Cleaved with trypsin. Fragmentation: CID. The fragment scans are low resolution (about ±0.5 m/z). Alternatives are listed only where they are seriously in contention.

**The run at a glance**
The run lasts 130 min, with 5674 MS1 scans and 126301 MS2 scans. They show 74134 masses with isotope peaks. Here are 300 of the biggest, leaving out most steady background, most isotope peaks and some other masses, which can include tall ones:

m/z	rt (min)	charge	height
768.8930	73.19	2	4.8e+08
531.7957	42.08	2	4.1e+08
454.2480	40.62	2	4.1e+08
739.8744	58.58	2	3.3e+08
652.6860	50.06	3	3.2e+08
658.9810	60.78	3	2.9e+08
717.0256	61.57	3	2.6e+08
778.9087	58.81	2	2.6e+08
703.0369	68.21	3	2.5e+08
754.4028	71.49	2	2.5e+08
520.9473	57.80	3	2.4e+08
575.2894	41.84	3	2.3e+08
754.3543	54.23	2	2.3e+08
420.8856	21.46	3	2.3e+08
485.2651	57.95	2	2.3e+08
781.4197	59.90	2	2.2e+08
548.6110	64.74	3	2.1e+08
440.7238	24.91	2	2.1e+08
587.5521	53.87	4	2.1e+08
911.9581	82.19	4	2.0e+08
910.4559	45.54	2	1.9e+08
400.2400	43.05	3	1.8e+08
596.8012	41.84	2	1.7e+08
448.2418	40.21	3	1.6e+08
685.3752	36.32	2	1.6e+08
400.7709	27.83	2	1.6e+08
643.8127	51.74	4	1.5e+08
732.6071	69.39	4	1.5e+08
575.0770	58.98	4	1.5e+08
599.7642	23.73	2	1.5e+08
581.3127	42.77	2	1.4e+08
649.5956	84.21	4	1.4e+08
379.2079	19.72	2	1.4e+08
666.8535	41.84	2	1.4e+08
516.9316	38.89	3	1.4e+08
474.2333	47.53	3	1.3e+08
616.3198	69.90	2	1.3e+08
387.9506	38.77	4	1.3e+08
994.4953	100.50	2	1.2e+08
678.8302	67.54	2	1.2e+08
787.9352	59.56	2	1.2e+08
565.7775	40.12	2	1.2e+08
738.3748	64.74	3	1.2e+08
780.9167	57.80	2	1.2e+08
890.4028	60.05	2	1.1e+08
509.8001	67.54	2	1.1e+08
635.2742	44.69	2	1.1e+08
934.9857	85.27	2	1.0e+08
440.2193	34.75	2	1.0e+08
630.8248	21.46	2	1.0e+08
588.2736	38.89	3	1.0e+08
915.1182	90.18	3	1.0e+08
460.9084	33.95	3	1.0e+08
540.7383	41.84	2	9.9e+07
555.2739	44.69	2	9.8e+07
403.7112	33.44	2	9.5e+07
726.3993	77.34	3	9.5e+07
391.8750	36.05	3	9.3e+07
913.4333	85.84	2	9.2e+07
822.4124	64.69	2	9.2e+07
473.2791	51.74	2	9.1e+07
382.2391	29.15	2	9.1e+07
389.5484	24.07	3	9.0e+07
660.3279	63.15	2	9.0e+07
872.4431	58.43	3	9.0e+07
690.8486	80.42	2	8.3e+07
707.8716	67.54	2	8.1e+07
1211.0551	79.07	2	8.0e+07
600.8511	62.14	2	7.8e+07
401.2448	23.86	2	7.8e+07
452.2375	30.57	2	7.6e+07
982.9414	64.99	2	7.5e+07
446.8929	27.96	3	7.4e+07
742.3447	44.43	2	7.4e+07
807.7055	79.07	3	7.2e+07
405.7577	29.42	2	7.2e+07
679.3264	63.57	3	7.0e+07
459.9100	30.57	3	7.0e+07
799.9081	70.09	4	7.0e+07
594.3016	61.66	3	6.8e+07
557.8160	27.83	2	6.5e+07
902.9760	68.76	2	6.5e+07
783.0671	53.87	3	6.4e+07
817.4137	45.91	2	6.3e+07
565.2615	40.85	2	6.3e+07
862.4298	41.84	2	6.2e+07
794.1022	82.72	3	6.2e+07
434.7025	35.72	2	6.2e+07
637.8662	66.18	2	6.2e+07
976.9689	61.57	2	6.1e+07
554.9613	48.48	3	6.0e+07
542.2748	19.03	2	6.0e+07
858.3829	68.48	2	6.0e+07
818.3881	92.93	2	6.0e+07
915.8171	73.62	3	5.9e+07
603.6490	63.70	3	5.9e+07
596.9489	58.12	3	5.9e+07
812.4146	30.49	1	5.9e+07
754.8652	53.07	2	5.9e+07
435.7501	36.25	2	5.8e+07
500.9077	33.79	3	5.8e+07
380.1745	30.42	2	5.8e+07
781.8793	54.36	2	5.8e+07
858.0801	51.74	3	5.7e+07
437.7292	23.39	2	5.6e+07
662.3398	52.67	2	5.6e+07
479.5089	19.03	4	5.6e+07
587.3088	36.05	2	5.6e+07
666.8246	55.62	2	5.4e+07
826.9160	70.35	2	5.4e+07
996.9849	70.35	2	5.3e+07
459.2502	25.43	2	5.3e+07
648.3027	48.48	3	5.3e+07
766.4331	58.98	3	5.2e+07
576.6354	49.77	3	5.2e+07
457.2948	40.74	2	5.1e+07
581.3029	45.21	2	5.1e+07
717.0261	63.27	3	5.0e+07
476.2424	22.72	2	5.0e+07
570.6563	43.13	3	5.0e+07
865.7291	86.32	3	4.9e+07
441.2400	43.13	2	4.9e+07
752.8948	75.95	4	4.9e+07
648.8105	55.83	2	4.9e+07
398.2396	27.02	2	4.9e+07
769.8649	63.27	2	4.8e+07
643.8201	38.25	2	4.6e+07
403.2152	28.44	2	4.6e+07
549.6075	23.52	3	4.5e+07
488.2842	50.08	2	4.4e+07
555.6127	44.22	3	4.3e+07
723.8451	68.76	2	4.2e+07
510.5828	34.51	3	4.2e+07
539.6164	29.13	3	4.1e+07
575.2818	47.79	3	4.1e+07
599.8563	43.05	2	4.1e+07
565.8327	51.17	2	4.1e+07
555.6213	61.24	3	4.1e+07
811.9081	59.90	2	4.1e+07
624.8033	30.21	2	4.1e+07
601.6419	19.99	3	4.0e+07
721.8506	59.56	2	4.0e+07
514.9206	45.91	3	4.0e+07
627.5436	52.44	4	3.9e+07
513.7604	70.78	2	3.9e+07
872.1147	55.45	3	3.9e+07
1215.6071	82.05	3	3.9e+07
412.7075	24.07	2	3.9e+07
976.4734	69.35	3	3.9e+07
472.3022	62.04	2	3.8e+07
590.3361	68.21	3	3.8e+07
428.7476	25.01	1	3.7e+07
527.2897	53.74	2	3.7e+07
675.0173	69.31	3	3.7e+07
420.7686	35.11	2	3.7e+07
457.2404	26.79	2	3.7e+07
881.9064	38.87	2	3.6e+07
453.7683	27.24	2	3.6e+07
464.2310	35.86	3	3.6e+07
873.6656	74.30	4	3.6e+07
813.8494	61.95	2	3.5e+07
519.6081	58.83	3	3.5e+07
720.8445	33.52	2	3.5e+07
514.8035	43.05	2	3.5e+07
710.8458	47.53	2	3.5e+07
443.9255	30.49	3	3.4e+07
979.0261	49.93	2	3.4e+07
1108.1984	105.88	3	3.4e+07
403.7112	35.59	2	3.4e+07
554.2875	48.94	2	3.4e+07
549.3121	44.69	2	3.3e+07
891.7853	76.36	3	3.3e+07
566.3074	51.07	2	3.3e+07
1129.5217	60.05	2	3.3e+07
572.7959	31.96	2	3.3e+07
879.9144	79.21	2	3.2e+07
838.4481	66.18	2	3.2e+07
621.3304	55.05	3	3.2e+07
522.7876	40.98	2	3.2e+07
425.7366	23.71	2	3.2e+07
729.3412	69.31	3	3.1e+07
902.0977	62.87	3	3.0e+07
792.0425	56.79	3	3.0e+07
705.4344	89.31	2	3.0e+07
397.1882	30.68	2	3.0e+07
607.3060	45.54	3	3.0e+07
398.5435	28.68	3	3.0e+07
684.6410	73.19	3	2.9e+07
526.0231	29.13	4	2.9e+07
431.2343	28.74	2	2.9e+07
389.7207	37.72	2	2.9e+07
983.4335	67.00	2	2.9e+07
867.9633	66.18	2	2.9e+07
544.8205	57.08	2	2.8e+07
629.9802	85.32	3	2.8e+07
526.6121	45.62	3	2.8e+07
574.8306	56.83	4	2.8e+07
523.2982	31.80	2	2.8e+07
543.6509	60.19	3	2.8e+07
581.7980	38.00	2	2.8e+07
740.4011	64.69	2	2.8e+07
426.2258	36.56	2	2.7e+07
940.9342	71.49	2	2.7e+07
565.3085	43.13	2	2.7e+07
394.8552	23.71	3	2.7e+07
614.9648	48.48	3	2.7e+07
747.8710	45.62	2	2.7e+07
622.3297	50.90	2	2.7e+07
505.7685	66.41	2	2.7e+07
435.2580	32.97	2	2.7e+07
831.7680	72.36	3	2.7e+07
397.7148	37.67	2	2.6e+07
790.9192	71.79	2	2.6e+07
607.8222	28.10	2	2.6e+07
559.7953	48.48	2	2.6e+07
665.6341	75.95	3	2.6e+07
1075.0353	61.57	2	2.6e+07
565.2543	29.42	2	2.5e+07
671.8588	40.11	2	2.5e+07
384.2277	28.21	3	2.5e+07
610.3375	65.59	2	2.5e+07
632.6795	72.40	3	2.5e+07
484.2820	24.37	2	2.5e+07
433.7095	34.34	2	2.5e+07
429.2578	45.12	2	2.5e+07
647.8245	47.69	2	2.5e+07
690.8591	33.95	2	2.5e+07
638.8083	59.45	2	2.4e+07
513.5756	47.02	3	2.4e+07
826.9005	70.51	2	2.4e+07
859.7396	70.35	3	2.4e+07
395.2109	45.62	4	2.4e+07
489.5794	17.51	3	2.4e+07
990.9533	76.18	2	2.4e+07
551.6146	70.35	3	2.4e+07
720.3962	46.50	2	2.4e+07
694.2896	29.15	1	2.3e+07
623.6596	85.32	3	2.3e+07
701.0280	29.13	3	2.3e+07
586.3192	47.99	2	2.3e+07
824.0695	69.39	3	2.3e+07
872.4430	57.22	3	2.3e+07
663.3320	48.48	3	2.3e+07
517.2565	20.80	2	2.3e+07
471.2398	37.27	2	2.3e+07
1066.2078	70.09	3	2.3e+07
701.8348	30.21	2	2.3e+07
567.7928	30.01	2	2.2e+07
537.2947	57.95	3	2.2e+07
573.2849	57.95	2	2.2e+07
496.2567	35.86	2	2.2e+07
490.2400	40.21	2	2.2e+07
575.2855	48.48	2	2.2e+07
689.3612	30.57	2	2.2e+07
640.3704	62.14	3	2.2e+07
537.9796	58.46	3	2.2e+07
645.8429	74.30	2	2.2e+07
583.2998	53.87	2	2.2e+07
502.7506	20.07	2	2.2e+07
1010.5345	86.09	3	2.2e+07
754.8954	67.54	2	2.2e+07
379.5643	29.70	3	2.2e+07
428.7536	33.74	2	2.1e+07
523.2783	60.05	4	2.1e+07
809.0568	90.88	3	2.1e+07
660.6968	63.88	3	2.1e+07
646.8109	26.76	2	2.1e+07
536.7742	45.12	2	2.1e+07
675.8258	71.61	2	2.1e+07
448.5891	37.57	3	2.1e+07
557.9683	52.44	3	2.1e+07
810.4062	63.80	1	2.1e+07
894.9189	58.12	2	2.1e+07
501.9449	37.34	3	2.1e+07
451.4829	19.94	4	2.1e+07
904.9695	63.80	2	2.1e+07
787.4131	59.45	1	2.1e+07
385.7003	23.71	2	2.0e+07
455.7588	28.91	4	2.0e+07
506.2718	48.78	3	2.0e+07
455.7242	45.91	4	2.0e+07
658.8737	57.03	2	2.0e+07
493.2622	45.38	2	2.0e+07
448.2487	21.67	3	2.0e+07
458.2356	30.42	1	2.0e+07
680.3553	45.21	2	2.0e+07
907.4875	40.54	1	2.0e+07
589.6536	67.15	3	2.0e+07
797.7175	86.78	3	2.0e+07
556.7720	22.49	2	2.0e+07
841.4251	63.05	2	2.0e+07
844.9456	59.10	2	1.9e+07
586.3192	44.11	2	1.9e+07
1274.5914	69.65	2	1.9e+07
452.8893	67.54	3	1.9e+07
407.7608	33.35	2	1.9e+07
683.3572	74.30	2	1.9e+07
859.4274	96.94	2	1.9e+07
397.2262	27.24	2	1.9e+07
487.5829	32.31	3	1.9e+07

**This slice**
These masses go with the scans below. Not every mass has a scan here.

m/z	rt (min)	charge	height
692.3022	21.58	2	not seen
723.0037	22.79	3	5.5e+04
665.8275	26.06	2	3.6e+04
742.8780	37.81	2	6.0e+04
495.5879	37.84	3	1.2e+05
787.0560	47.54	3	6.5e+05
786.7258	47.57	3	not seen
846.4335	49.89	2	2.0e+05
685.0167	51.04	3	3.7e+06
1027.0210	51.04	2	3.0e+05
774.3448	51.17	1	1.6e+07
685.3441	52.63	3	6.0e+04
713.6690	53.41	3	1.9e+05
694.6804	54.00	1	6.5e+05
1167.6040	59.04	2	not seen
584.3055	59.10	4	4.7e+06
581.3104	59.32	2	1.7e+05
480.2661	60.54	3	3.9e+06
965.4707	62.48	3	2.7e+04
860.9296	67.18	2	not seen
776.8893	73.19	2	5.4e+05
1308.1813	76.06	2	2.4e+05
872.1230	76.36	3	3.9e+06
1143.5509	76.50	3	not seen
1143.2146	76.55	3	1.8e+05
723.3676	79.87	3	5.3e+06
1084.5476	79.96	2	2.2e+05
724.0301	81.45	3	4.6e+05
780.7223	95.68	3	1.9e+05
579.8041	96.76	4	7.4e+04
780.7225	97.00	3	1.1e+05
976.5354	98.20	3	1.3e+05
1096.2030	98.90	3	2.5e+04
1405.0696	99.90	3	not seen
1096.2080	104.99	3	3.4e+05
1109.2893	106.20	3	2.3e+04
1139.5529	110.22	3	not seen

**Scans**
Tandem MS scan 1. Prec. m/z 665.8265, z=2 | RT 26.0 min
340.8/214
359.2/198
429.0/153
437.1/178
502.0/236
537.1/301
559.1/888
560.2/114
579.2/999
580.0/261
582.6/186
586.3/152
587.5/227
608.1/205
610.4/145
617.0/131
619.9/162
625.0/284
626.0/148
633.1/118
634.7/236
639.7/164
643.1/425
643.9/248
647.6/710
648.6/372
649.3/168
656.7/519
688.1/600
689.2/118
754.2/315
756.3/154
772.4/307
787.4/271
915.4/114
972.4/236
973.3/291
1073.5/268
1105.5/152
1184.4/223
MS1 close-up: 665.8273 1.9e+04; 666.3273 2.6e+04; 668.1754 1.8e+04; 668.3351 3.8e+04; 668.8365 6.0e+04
Peak labels:
y4	502.0
y5	559.1
y6	688.1
y7	787.4
y8	915.4
y9	972.4
y10	1073.5
y10^2	537.1
b4	359.2
b7	643.1
b8	772.4
b12	1184.4
b8-H2O	754.2
p-H2O^2	656.7
y5+i	560.2
y6+i	689.2
Top candidate: GTVTGQVQ(deam)GPEEK
Assignment confidence: 0.99

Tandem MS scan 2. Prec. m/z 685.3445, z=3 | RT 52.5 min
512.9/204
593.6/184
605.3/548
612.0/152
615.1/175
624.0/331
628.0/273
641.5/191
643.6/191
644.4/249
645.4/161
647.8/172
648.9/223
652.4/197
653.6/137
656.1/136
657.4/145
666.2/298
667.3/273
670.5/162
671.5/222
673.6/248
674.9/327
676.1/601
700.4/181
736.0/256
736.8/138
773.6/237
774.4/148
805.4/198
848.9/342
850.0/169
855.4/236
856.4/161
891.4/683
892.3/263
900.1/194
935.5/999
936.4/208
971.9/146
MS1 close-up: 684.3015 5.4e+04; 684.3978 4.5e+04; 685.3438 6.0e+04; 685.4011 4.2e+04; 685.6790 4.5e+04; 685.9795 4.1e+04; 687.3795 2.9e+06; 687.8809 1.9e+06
Peak labels:
y13^2	700.4
y14^2	736.0
y17^2	900.1
y18^2	935.5
y18^3	624.0
b14^2	656.1
Top candidate: IAATNLAGIGQ(deam)PSDPSEHFK
Assignment confidence: 0.55
Close rivals: IAATN(deam)LAGIGQPSDPSEHFK (prob. 0.05)
Same sequence; the site is what is uncertain.

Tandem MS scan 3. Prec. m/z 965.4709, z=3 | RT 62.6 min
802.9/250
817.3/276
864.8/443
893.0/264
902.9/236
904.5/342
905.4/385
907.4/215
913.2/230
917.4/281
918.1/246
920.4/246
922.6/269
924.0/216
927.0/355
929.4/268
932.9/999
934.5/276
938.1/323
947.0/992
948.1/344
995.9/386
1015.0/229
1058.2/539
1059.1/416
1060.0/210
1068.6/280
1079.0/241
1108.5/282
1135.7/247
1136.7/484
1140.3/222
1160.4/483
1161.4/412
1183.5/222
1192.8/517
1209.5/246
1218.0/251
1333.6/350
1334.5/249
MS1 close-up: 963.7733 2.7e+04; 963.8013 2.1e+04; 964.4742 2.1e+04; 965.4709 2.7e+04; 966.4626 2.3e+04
Peak labels:
y18^2	995.9
y21^2	1108.5
b10	904.5
b16^2	802.9
b18^2	902.9
b23^2	1192.8
b22-H3PO4^2	1079.0
b23-H2O^2	1183.5
p-H3PO4^3	932.9
Top candidate: GPARPSLPGAPPDEVYLSDS(ph)PAEPAPVK
Assignment confidence: 0.70
Close rivals: GPARPSLPGAPPDEVYLS(ph)DSPAEPAPVK (prob. 0.10)
Same sequence; the site is what is uncertain.

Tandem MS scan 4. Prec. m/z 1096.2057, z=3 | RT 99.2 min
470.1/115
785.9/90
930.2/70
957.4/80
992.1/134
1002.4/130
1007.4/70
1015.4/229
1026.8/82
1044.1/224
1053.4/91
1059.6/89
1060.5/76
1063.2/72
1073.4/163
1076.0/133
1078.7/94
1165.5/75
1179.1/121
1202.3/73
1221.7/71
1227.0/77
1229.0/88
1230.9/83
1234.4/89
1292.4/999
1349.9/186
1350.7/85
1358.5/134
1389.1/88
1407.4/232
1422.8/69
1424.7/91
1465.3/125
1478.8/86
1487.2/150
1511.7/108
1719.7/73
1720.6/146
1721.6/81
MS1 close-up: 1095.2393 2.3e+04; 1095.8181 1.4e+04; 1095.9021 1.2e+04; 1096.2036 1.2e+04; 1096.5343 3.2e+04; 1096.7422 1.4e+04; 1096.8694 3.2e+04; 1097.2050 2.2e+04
Peak labels:
y8	957.4
y18^2	1015.4
y21^2	1179.1
y23^2	1292.4
y24^2	1349.9
y25^2	1407.4
y26^2	1487.2
y26^3	992.1
b21^2	1165.5
y28^3 or y9-H2O	1053.4
Top candidate: ELAC(cam)DDPEAEQVALLAVDYLNN(deam)HLLQGFK
Assignment confidence: 0.40
Close rivals: ELAC(cam)DDPEAEQVALLAVDYLNNHLLQ(deam)GFK (prob. 0.25); ELAC(cam)DDPEAEQ(deam)VALLAVDYLNNHLLQGFK (prob. 0.10); ELAC(cam)DDPEAEQVALLAVDYLN(deam)NHLLQGFK (prob. 0.10)
Same sequence; the site is what is uncertain.

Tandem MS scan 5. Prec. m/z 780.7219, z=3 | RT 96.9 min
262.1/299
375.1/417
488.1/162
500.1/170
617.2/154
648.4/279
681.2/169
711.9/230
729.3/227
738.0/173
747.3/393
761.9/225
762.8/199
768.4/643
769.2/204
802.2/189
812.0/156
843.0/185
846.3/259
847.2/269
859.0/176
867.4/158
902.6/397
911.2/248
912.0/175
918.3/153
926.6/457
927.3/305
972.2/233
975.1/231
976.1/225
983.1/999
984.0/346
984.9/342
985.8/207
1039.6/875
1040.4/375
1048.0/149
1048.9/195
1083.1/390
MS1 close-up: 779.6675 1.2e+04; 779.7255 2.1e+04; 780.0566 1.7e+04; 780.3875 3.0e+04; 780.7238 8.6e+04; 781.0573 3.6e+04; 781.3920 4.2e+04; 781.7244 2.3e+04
Peak labels:
y2	262.1
y3	375.1
y4	488.1
y5	617.2
y15^2	812.0
y17^2	911.2
b14^2	711.9
b15^2	747.3
b18^2	926.6
b19^2	983.1
b20^2	1039.6
b21^2	1083.1
y14-H2O^2	729.3
b5-H2O	500.1
b8-NH3	847.2
y7 or b8-H2O	846.3
Top candidate: EVAAFAQFGSDLDAATQQ(deam)LLSR via the M+1 peak
Assignment confidence: 0.70
Close rivals: EVAAFAQFGSDLDAATQ(deam)QLLSR via the M+1 peak (prob. 0.15)

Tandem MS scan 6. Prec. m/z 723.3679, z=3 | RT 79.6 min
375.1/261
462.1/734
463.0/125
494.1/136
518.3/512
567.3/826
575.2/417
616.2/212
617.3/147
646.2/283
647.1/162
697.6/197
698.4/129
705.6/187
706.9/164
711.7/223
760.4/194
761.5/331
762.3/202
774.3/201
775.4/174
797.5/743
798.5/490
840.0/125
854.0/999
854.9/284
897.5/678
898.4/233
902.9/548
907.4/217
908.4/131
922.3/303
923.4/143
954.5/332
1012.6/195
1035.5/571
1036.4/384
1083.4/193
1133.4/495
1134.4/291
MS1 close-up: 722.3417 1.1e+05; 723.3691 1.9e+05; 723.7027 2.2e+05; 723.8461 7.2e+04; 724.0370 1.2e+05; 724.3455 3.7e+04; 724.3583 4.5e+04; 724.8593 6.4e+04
Peak labels:
y3	375.1
y4	462.1
y5	575.2
y6	646.2
y7	774.3
y10	1133.4
y10^2	567.3
y13^2	761.5
b7	922.3
b8	1035.5
b13^2	797.5
b14^2	854.0
b15^2	897.5
b16^2	954.5
b8^2 or b4	518.3
y12^2 or b11^2	697.6
y4+i	463.0
b7+i	923.4
y10+i	1134.4
Top candidate: KIEFEQFLPMMQAISNNK
Assignment confidence: 0.99

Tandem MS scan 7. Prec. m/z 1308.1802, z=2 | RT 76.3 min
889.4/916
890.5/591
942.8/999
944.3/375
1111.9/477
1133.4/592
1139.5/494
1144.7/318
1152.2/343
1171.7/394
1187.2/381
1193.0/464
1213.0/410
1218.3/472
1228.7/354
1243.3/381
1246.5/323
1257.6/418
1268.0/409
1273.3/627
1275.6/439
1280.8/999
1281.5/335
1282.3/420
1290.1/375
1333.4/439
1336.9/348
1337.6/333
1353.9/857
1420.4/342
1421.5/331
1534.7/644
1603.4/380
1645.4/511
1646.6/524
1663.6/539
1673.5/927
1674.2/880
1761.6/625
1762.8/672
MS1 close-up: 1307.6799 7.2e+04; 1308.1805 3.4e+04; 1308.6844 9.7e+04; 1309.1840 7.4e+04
Peak labels:
y7	889.4
y9	1133.4
y10	1246.5
y11	1333.4
y13	1534.7
y14	1663.6
y20^2	1144.7
y7+i	890.5
Top candidate: VVELLADIVQ(deam)NSSLEDSQIEKER
Assignment confidence: 0.45
Close rivals: VVELLADIVQNSSLEDSQIEKER via the M+1 peak (prob. 0.40)
A deamidated peptide is hard to tell from a heavier isotope of the unmodified one.

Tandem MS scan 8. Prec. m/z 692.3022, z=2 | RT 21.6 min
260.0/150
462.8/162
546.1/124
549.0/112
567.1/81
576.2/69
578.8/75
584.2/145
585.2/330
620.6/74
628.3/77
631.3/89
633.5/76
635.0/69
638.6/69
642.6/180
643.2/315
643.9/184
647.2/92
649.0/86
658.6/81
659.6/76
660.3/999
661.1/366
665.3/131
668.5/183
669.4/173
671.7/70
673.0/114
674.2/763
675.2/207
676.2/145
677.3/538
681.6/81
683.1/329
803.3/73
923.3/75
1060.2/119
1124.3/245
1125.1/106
Peak labels:
y2	260.0
y8	923.3
y10^2	584.2
y11^2	649.0
b10	1124.3
y6-NH3	631.3
p-H2O^2	683.1
b10+i	1125.1
Top candidate: SEEDM(ox)KGSEDLK
Assignment confidence: 0.90

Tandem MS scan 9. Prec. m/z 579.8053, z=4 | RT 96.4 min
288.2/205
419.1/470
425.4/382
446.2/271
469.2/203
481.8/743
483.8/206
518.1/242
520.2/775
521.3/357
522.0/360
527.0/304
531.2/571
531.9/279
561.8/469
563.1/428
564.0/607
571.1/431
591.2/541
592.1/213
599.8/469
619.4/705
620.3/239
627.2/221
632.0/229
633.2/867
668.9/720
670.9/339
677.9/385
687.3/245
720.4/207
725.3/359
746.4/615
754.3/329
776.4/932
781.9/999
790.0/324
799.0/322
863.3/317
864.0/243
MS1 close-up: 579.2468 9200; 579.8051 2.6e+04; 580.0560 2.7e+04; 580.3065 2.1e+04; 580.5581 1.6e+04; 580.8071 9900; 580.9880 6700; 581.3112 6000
Peak labels:
y2	288.2
y3	419.1
y5	591.2
y6	754.3
y10^2	571.1
y12^2	677.9
y14^2	799.0
b6	720.4
b7^2	425.4
b8^2	481.8
b9^2	531.2
b11^2	632.0
b13^2	746.4
b14^2	781.9
b15^2	863.3
y4 or b4	520.2
y5+i	592.1
Top candidate: FKPFTVEIVDSVEAYATMLR
Assignment confidence: 0.99

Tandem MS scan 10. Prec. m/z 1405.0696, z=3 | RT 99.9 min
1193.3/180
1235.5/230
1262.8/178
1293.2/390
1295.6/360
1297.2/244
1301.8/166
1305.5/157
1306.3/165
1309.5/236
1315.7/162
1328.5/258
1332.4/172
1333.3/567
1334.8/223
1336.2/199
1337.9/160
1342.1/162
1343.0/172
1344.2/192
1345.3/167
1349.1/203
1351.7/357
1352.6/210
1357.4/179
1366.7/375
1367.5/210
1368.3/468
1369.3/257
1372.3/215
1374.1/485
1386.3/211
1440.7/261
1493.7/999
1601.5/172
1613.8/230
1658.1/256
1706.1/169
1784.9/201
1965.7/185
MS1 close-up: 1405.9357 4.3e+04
Peak labels:
y21^2	1193.3
y36^3	1306.3
b26^2	1328.5
b32^2	1706.1
Top candidate: LALYTACGGVNPQQCLPVLLDVGTNNEELLRDPLYIGLK
Assignment confidence: 0.45

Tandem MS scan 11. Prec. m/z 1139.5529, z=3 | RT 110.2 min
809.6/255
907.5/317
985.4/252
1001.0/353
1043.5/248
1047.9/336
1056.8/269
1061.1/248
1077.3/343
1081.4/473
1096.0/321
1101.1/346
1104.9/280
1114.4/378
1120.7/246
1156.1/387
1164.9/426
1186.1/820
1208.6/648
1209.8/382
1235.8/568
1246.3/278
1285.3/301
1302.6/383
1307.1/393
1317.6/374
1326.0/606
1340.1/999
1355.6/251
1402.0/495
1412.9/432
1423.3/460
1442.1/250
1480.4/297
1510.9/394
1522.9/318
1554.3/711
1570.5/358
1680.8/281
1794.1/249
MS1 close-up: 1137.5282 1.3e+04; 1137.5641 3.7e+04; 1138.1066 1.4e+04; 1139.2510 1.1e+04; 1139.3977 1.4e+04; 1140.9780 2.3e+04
Peak labels:
y12	1302.6
y13	1402.0
y27^2	1340.1
y34^3	1120.7
b30^2	1412.9
b34^3	1081.4
a14	1355.6
Top candidate: GHITAGSNKTMVVSGAAGAC(cam)GSVAGQIGHFLGC(cam)SR via the M+1 peak
Assignment confidence: 0.30
Close rivals: WTKM(ox)FFGEGQASLSFSHLHKDDEGLYTLR (prob. 0.05)

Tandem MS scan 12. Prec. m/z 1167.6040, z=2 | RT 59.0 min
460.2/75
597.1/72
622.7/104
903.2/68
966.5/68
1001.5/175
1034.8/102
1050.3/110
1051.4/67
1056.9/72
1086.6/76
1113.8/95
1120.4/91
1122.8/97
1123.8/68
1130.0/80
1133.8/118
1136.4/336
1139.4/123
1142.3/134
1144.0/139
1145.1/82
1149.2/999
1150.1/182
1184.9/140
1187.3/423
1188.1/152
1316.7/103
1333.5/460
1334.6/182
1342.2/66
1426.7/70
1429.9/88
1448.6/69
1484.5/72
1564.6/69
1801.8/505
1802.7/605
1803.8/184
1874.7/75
Peak labels:
y4	460.2
y8	903.2
y12	1333.5
y16	1801.8
y19^2	1050.3
b9	1001.5
b17	1874.7
y12-NH3	1316.7
y12+i	1334.6
y16+i	1802.7
Top candidate: YAGLKPEELPTCESLKDTIAR
Assignment confidence: 0.90

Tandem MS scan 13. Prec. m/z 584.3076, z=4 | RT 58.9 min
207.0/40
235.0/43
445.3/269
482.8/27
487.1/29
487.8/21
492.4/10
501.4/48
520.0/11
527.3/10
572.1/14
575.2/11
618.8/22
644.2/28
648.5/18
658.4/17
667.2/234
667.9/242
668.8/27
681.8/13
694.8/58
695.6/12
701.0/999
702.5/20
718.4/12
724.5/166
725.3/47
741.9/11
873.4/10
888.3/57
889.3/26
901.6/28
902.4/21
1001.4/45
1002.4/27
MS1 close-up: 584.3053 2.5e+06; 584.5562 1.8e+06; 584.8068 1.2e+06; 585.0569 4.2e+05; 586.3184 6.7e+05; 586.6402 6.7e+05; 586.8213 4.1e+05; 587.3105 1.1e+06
Peak labels:
y11^2	618.8
y12^2	667.2
y12^3	445.3
y16^2	901.6
y17^3	644.2
y19^3	701.0
y20^3	724.5
b2	235.0
b8	888.3
b9	1001.4
b9^2	501.4
a2	207.0
b8+i	889.3
b9+i	1002.4
Top candidate: YAGLKPEELPTCESLKDTIAR
Assignment confidence: 0.90

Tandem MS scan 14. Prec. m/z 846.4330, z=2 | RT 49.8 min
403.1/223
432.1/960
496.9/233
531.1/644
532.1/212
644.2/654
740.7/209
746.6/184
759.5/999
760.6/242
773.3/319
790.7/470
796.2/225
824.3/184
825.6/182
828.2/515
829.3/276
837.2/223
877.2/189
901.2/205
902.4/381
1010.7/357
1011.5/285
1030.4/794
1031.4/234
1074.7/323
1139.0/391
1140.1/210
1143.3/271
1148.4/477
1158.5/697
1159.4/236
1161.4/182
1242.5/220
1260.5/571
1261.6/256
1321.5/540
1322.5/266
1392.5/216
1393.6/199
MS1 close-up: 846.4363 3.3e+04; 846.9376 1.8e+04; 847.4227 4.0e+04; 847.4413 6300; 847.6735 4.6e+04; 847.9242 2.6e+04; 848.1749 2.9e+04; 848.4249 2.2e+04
Peak labels:
y3	432.1
y4	531.1
y5	644.2
y6	773.3
y7	902.4
y8	1030.4
y9	1158.5
y10	1321.5
y11	1392.5
y12^2	746.6
b10	1161.4
b11	1260.5
b11-H2O	1242.5
p-H2O^2	837.2
y4+i	532.1
y8+i	1031.4
y9+i	1159.4
b11+i	1261.6
y10+i	1322.5
y11+i	1393.6
Top candidate: ISVAYQQEELVQER
Assignment confidence: 0.99

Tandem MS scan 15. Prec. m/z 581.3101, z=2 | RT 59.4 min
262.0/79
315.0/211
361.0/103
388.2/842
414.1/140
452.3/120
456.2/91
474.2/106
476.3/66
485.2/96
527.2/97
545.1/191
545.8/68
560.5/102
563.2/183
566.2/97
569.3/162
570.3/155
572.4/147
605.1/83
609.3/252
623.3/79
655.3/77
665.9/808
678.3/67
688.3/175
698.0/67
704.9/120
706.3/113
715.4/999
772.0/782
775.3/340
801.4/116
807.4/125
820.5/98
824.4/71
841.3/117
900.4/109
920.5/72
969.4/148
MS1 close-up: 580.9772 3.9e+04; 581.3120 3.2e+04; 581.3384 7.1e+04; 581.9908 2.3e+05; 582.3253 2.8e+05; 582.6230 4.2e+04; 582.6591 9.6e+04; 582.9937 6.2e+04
Peak labels: no assignments
Top candidate: no peptide assigned

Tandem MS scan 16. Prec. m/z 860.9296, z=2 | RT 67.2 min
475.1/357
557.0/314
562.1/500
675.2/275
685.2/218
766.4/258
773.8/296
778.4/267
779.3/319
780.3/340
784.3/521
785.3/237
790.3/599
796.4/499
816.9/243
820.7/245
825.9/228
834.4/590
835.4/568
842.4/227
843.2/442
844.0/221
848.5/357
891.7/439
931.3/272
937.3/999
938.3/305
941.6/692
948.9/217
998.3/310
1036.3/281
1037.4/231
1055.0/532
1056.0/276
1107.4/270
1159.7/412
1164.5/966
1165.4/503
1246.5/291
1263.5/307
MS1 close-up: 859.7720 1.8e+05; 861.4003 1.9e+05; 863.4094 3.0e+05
Peak labels:
y4	475.1
y5	562.1
y6	675.2
y7	790.3
y8	937.3
y9	1036.3
y10	1107.4
y11	1164.5
y12	1263.5
b6	557.0
b8	685.2
b9	784.3
b10	931.3
b13	1246.5
b9-H2O	766.4
b9+i	785.3
y8+i	938.3
y9+i	1037.4
y11+i	1165.4
Top candidate: VDTAAVGAVFDISNADR
Assignment confidence: 0.99

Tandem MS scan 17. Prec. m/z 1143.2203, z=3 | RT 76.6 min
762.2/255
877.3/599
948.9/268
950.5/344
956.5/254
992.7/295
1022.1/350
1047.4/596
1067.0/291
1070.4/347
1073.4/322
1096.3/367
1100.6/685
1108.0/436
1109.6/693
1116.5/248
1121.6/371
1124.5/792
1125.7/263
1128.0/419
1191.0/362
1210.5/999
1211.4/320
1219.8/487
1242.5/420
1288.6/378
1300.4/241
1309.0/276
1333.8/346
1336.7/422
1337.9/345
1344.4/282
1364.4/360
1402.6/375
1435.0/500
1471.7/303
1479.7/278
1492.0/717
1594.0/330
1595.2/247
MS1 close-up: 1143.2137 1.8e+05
Peak labels:
y7	762.2
y8	877.3
y10	1047.4
y11	1210.5
y19^2	1022.1
y23^2	1242.5
y29^2	1594.0
b20^2	1109.6
b21^2	1191.0
b22^2	1219.8
b24^2	1333.8
b26^2	1435.0
b27^2	1492.0
y11+i	1211.4
Top candidate: LQEESDLELAKETFGVNNTVYGIDAMNPSSR
Assignment confidence: 0.90

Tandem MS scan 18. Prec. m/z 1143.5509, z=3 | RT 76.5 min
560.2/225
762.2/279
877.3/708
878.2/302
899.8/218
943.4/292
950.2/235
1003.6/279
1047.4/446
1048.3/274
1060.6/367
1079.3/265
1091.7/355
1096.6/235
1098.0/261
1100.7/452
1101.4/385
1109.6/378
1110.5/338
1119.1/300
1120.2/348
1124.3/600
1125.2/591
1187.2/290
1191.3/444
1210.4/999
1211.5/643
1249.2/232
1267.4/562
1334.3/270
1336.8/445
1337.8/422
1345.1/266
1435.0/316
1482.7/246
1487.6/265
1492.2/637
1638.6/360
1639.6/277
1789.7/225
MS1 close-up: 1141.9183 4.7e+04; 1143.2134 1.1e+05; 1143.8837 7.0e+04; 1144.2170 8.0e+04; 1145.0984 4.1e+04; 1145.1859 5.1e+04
Peak labels:
y5	560.2
y7	762.2
y8	877.3
y10	1047.4
y11	1210.4
y15	1638.6
b16	1789.7
b20^2	1109.6
b21^2	1191.3
b26^2	1435.0
b27^2	1492.2
b17-H2O^2	943.4
b27-H2O^2	1482.7
y8+i	878.2
y10+i	1048.3
y11+i	1211.5
y15+i	1639.6
Top candidate: LQEESDLELAKETFGVNNTVYGIDAMNPSSR via the M+1 peak
Assignment confidence: 0.50

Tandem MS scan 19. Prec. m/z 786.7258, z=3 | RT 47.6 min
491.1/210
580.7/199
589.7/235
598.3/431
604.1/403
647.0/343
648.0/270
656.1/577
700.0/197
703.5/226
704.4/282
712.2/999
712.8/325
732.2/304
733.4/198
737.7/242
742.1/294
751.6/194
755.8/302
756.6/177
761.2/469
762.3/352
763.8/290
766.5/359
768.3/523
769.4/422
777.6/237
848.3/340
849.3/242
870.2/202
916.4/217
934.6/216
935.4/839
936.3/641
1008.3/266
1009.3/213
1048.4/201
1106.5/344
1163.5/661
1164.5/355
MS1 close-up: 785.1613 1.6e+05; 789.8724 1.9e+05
Peak labels:
y4	491.1
y7	704.4
y8	761.2
y9	848.3
y10	935.4
y11	1048.4
y12	1163.5
b7	766.5
b11^2	598.3
b12^2	656.1
b13^2	712.2
b14^2	755.8
b19^2	934.6
b22^2	1106.5
b13-H2O^2	703.5
y6 or b12-H2O^2	647.0
y10+i	936.3
y12+i	1164.5
Top candidate: TPVKEPNSENVDISSGGGVTGWK
Assignment confidence: 0.90

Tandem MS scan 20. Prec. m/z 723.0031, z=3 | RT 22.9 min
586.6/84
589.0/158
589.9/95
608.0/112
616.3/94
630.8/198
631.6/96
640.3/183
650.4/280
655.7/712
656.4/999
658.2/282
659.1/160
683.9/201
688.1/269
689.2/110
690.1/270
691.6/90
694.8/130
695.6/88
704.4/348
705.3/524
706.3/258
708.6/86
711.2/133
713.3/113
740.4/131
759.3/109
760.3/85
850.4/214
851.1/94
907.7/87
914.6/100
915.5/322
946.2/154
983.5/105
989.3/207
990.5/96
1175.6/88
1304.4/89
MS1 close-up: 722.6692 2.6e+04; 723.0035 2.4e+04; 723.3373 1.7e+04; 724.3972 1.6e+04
Peak labels:
y6	688.1
y7	759.3
y9	989.3
y16^2	850.4
y18^2	983.5
y18^3	656.4
b13^2	704.4
b18^2	946.2
b12-H2O^2 or b18^3	630.8
y6+i	689.2
y9+i	990.5
Top candidate: VTHETSAHEGQTEAPSIDEK via the M+1 peak
Assignment confidence: 0.70
Close rivals: VTHETSAHEGQ(deam)TEAPSIDEK (prob. 0.15)
A deamidated peptide is hard to tell from a heavier isotope of the unmodified one.

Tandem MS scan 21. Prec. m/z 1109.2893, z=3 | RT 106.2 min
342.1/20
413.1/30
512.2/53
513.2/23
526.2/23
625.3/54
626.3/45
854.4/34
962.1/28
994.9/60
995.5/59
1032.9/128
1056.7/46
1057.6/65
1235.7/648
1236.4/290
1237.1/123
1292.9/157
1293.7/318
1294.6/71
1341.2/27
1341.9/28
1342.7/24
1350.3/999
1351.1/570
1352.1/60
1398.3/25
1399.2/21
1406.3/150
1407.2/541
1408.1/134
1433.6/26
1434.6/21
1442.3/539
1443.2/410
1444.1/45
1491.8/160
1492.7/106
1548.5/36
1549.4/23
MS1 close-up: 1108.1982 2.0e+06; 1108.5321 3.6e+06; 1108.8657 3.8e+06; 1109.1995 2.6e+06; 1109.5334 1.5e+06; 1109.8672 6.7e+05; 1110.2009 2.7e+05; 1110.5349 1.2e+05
Peak labels:
b22^2	1293.7
b23^2	1350.3
b24^2	1407.2
y21-H2O^2	1237.1
y24-H2O^2	1406.3
b23-H2O^2	1341.2
Top candidate: ILVLGQIPN(deam)TNIYRNVNDYREVILIPGVK via the M+1 peak
Assignment confidence: 0.50
Close rivals: ILVLGQ(deam)IPNTNIYRNVNDYREVILIPGVK via the M+1 peak (prob. 0.10); ILVLGQ(deam)IPNTNIYRN(deam)VNDYREVILIPGVK (prob. 0.05); ILVLGQ(deam)IPNTNIYRNVN(deam)DYREVILIPGVK (prob. 0.05)

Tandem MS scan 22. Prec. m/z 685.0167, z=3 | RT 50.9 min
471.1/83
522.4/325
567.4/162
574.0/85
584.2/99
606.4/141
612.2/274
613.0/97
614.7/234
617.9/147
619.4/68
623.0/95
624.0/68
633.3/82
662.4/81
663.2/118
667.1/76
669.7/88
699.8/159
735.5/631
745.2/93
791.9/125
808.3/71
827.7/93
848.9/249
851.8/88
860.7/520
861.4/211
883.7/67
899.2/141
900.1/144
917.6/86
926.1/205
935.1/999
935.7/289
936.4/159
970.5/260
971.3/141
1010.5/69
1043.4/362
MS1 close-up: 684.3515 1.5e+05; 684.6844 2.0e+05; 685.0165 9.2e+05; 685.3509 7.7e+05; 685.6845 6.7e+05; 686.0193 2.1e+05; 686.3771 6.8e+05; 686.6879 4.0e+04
Peak labels:
y9	1043.4
y9^2	522.4
y11^2	614.7
y13^2	699.8
y14^2	735.5
y15^2	791.9
y16^2	848.9
y18^2	935.1
y19^2	970.5
b5	471.1
b6	584.2
b11	1010.5
b6-NH3	567.4
b9-NH3	808.3
Top candidate: IAATNLAGIGQPSDPSEHFK
Assignment confidence: 0.90

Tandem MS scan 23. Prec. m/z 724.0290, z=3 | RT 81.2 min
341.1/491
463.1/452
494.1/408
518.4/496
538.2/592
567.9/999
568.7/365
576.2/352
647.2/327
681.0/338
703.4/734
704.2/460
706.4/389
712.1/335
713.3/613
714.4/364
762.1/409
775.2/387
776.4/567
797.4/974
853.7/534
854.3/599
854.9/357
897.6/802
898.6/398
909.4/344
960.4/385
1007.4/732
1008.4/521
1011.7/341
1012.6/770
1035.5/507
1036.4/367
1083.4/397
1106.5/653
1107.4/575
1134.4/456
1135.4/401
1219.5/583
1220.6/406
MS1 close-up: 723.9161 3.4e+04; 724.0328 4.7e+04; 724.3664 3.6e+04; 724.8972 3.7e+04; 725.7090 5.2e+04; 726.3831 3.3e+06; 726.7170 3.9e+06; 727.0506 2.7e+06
Peak labels:
y4	463.1
y5	576.2
y10	1134.4
y10^2	567.9
b8	1035.5
b13^2	797.4
b14^2	854.3
b15^2	897.6
b4 or b8^2	518.4
y6 or b5	647.2
y13^2 or b12^2	762.1
y7 or b6	775.2
b8+i	1036.4
y10+i	1135.4
Top candidate: KIEFEQFLPMMQAISN(deam)NK via the M+1 peak
Assignment confidence: 0.90

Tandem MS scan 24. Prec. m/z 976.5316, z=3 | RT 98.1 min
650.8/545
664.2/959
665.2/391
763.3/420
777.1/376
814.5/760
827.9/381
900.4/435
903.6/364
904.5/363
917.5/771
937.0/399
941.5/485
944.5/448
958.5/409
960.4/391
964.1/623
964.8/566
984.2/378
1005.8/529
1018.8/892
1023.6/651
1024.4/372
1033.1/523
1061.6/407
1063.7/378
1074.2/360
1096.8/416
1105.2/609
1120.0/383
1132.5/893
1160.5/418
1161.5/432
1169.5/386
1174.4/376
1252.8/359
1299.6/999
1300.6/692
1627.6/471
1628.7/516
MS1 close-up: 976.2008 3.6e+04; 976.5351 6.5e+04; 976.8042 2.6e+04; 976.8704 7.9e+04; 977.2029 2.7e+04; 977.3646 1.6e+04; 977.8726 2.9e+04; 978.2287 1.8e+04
Peak labels:
y7	664.2
y8	763.3
y16^2	827.9
y20^2	1005.8
b8	917.5
b11	1160.5
b15^2	814.5
b18^2	984.2
b21^2	1132.5
b22^2	1161.5
b20-H2O^2 or y11	1074.2
y7+i	665.2
Top candidate: LQDVFNTVGADIIQLPQ(deam)IVVVGTQSSGK
Assignment confidence: 0.55
Close rivals: LQDVFNTVGADIIQLPQIVVVGTQSSGK via the M+1 peak (prob. 0.15); LQDVFNTVGADIIQ(deam)LPQIVVVGTQSSGK (prob. 0.10)

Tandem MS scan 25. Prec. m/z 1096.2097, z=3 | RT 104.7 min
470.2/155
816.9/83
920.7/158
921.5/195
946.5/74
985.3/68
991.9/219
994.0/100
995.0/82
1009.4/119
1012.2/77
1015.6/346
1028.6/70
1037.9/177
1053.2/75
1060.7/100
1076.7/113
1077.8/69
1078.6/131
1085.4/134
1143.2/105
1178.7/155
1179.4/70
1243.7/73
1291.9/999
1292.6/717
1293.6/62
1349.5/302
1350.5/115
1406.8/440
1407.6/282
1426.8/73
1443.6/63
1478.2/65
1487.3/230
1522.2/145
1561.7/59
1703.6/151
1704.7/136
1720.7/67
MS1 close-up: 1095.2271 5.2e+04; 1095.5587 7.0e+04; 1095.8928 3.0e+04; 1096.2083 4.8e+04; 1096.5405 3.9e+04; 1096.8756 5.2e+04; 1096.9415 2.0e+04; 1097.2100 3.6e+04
Peak labels:
y19^2	1078.6
y20^2	1143.2
y21^2	1178.7
y23^2	1291.9
y24^2	1349.5
y25^2	1406.8
y26^3	991.9
y27^2	1522.2
y27^3	1015.6
y28^3	1053.2
y12-H2O	1443.6
y16-H2O^2	920.7
y27-H2O^3	1009.4
Top candidate: ELAC(cam)DDPEAEQVALLAVDYLNNHLLQGFK via the M+1 peak
Assignment confidence: 0.90

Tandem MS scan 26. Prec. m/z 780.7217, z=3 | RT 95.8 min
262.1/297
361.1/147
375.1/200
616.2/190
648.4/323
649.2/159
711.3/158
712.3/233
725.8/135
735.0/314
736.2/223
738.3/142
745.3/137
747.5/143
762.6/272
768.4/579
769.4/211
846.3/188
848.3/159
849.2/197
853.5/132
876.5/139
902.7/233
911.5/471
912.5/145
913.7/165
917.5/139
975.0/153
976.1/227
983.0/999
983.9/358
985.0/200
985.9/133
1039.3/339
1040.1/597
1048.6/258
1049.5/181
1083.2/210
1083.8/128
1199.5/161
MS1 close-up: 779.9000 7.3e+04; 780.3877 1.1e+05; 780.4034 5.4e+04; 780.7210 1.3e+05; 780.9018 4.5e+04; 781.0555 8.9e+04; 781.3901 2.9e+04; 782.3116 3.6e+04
Peak labels:
y2	262.1
y3	375.1
y5	616.2
y6	745.3
y17^2	911.5
b14^2	712.3
b15^2	747.5
b19^2	983.0
b20^2	1039.3
b21^2	1083.2
y11-NH3	1199.5
y18-H2O^2	976.1
b17-H2O^2	853.5
y14^2 or b15-H2O^2	738.3
y7 or b8-H2O	846.3
y8 or b18-H2O^2	917.5
Top candidate: EVAAFAQFGSDLDAATQ(deam)QLLSR via the M+1 peak
Assignment confidence: 0.90

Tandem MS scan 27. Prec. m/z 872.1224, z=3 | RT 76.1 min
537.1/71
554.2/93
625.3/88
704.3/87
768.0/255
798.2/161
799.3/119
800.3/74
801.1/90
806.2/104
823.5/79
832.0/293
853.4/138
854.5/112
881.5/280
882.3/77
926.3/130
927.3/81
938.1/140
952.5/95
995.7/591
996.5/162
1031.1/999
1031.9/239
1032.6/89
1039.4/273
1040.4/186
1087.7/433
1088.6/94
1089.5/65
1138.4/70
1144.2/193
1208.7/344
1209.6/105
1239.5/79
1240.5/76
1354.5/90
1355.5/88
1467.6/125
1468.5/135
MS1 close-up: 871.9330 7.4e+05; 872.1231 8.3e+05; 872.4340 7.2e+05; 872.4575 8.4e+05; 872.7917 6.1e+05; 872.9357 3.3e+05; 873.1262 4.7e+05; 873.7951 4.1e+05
Peak labels:
y13^2	768.0
y14^2	832.0
y15^2	881.5
y16^2	938.1
y17^2	995.7
y18^2	1031.1
y19^2	1087.7
y20^2	1144.2
y21^2	1208.7
b5	554.2
b6	625.3
b8	853.4
b9	952.5
b15^2 or y21^3	806.2
Top candidate: VVELLADIVQNSSLEDSQIEKER
Assignment confidence: 0.90

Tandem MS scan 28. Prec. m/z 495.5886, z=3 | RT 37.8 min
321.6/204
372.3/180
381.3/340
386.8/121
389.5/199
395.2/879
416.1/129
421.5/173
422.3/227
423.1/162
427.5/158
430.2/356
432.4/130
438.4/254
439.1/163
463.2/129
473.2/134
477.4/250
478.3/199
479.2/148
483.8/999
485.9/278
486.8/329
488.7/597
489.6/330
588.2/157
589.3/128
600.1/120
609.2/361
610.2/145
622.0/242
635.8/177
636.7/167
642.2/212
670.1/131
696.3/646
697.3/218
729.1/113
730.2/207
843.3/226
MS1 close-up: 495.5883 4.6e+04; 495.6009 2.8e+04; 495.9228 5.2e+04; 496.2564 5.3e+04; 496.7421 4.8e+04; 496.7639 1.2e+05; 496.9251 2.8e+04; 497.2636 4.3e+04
Peak labels:
y5	609.2
y6	696.3
y7	843.3
y7^2	422.3
b5	642.2
b5^2	321.6
b6^2	395.2
b10^2	588.2
b11^2	670.1
b8-H2O^2	473.2
y5+i	610.2
y6+i	697.3
Top candidate: RNQENFSSVLYK
Assignment confidence: 0.99

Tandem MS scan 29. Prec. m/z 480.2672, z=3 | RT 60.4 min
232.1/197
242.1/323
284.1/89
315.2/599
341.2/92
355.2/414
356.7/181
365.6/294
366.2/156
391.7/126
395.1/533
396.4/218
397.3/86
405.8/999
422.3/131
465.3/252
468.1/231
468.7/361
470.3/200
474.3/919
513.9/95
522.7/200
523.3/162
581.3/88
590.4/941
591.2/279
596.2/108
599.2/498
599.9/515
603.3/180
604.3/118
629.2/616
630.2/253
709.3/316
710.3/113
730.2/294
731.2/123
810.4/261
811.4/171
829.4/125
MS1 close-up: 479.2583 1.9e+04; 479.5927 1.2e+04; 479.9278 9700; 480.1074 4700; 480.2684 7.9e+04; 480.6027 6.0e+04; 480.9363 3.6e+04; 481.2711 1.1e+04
Peak labels:
y4	581.3
y5	709.3
y5^2	355.2
y6	810.4
y6^2	405.8
y8^2	522.7
b4	395.1
b6	629.2
b6^2	315.2
b7	730.2
b7^2	365.6
y7-H2O^2	470.3
y8-H2O^2	513.9
b7-H2O^2	356.7
p-H2O^3	474.3
b6+i	630.2
y5+i	710.3
b7+i	731.2
y6+i	811.4
Top candidate: (pyro)-QVIASFTKMFKR
Assignment confidence: 0.90

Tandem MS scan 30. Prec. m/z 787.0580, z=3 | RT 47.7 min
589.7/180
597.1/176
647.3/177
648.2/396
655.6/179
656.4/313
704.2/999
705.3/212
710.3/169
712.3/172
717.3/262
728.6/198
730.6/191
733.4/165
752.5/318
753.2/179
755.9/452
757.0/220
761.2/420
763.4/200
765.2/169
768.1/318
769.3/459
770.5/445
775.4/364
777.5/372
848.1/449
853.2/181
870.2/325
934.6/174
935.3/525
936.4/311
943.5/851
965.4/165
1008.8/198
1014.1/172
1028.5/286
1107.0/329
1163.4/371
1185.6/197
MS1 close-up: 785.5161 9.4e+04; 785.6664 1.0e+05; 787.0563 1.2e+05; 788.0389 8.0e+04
Peak labels:
y7	704.2
y8	761.2
y9	848.1
y10	935.3
y12	1163.4
b8	853.2
b12^2	655.6
b13^2	712.3
b14^2	755.9
b19^2	934.6
y7+i	705.3
y10+i	936.4
Top candidate: TPVKEPNSENVDISSGGGVTGWK via the M+1 peak
Assignment confidence: 0.90

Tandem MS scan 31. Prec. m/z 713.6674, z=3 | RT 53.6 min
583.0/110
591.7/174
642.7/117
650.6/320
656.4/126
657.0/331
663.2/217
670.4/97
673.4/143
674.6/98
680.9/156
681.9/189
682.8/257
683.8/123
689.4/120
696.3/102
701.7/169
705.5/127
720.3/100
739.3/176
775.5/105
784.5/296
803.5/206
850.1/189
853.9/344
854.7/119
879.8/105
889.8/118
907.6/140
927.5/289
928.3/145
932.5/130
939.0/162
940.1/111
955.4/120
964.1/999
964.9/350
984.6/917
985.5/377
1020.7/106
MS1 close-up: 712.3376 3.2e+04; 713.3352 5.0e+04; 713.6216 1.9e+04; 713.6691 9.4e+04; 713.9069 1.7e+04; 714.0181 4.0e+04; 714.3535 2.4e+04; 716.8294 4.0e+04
Peak labels:
y7	775.5
y10^2	583.0
y13^2	739.3
y14^2	803.5
y15^2	853.9
y16^2	927.5
y17^2	984.6
y17^3	657.0
b16^2	932.5
Top candidate: GINFTQLSIDNC(cam)DRNDAGK via the M+1 peak
Assignment confidence: 0.80

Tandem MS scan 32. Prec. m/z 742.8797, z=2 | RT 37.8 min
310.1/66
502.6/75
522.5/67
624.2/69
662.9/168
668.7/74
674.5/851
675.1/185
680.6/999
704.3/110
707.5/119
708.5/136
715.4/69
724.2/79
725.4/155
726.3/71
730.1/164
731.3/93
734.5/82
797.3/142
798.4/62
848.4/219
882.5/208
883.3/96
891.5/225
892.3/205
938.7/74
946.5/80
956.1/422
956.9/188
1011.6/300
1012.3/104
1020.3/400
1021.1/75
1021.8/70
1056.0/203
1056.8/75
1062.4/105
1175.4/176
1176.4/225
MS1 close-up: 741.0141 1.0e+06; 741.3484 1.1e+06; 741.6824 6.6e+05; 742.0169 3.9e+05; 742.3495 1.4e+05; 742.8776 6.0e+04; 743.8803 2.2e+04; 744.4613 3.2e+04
Peak labels:
y2	310.1
y4	522.5
b9	1062.4
b10	1175.4
b5-H2O	624.2
b8-NH3	946.5
a7	848.4
Top candidate: RNQENFSSVLYK
Assignment confidence: 0.90

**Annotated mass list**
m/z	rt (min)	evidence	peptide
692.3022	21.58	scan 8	SEEDM(ox)KGSEDLK
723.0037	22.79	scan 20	VTHETSAHEGQTEAPSIDEK via the M+1 peak (uncertain)
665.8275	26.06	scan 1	GTVTGQVQ(deam)GPEEK
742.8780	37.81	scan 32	RNQENFSSVLYK
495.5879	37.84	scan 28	RNQENFSSVLYK
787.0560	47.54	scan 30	TPVKEPNSENVDISSGGGVTGWK via the M+1 peak
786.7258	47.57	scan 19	TPVKEPNSENVDISSGGGVTGWK
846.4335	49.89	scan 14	ISVAYQQEELVQER
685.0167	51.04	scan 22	IAATNLAGIGQPSDPSEHFK
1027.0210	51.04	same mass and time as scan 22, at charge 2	IAATNLAGIGQPSDPSEHFK
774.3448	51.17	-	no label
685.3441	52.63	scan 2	IAATNLAGIGQ(deam)PSDPSEHFK (uncertain)
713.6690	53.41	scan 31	GINFTQLSIDNC(cam)DRNDAGK via the M+1 peak (uncertain)
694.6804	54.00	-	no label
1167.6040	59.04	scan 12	YAGLKPEELPTCESLKDTIAR
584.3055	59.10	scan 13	YAGLKPEELPTCESLKDTIAR
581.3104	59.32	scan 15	no label
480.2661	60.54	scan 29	(pyro)-QVIASFTKMFKR
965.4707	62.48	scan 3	GPARPSLPGAPPDEVYLSDS(ph)PAEPAPVK (uncertain)
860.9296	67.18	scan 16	VDTAAVGAVFDISNADR
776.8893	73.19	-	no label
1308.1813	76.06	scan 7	VVELLADIVQ(deam)NSSLEDSQIEKER (uncertain)
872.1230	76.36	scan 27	VVELLADIVQNSSLEDSQIEKER
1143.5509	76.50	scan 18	LQEESDLELAKETFGVNNTVYGIDAMNPSSR via the M+1 peak (only a guess)
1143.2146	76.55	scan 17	LQEESDLELAKETFGVNNTVYGIDAMNPSSR
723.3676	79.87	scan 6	KIEFEQFLPMMQAISNNK
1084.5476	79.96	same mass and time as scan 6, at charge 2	KIEFEQFLPMMQAISNNK
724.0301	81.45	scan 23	KIEFEQFLPMMQAISN(deam)NK via the M+1 peak
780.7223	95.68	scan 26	EVAAFAQFGSDLDAATQ(deam)QLLSR via the M+1 peak
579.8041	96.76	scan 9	FKPFTVEIVDSVEAYATMLR
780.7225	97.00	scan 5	EVAAFAQFGSDLDAATQQ(deam)LLSR via the M+1 peak (uncertain)
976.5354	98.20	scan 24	LQDVFNTVGADIIQLPQ(deam)IVVVGTQSSGK (uncertain)
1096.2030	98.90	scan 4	ELAC(cam)DDPEAEQVALLAVDYLNN(deam)HLLQGFK (site uncertain)
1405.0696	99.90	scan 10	LALYTACGGVNPQQCLPVLLDVGTNNEELLRDPLYIGLK (only a guess)
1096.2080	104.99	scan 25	ELAC(cam)DDPEAEQVALLAVDYLNNHLLQGFK via the M+1 peak
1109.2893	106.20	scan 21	ILVLGQIPN(deam)TNIYRNVNDYREVILIPGVK via the M+1 peak (only a guess)
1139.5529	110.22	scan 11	GHITAGSNKTMVVSGAAGAC(cam)GSVAGQIGHFLGC(cam)SR via the M+1 peak (only a guess)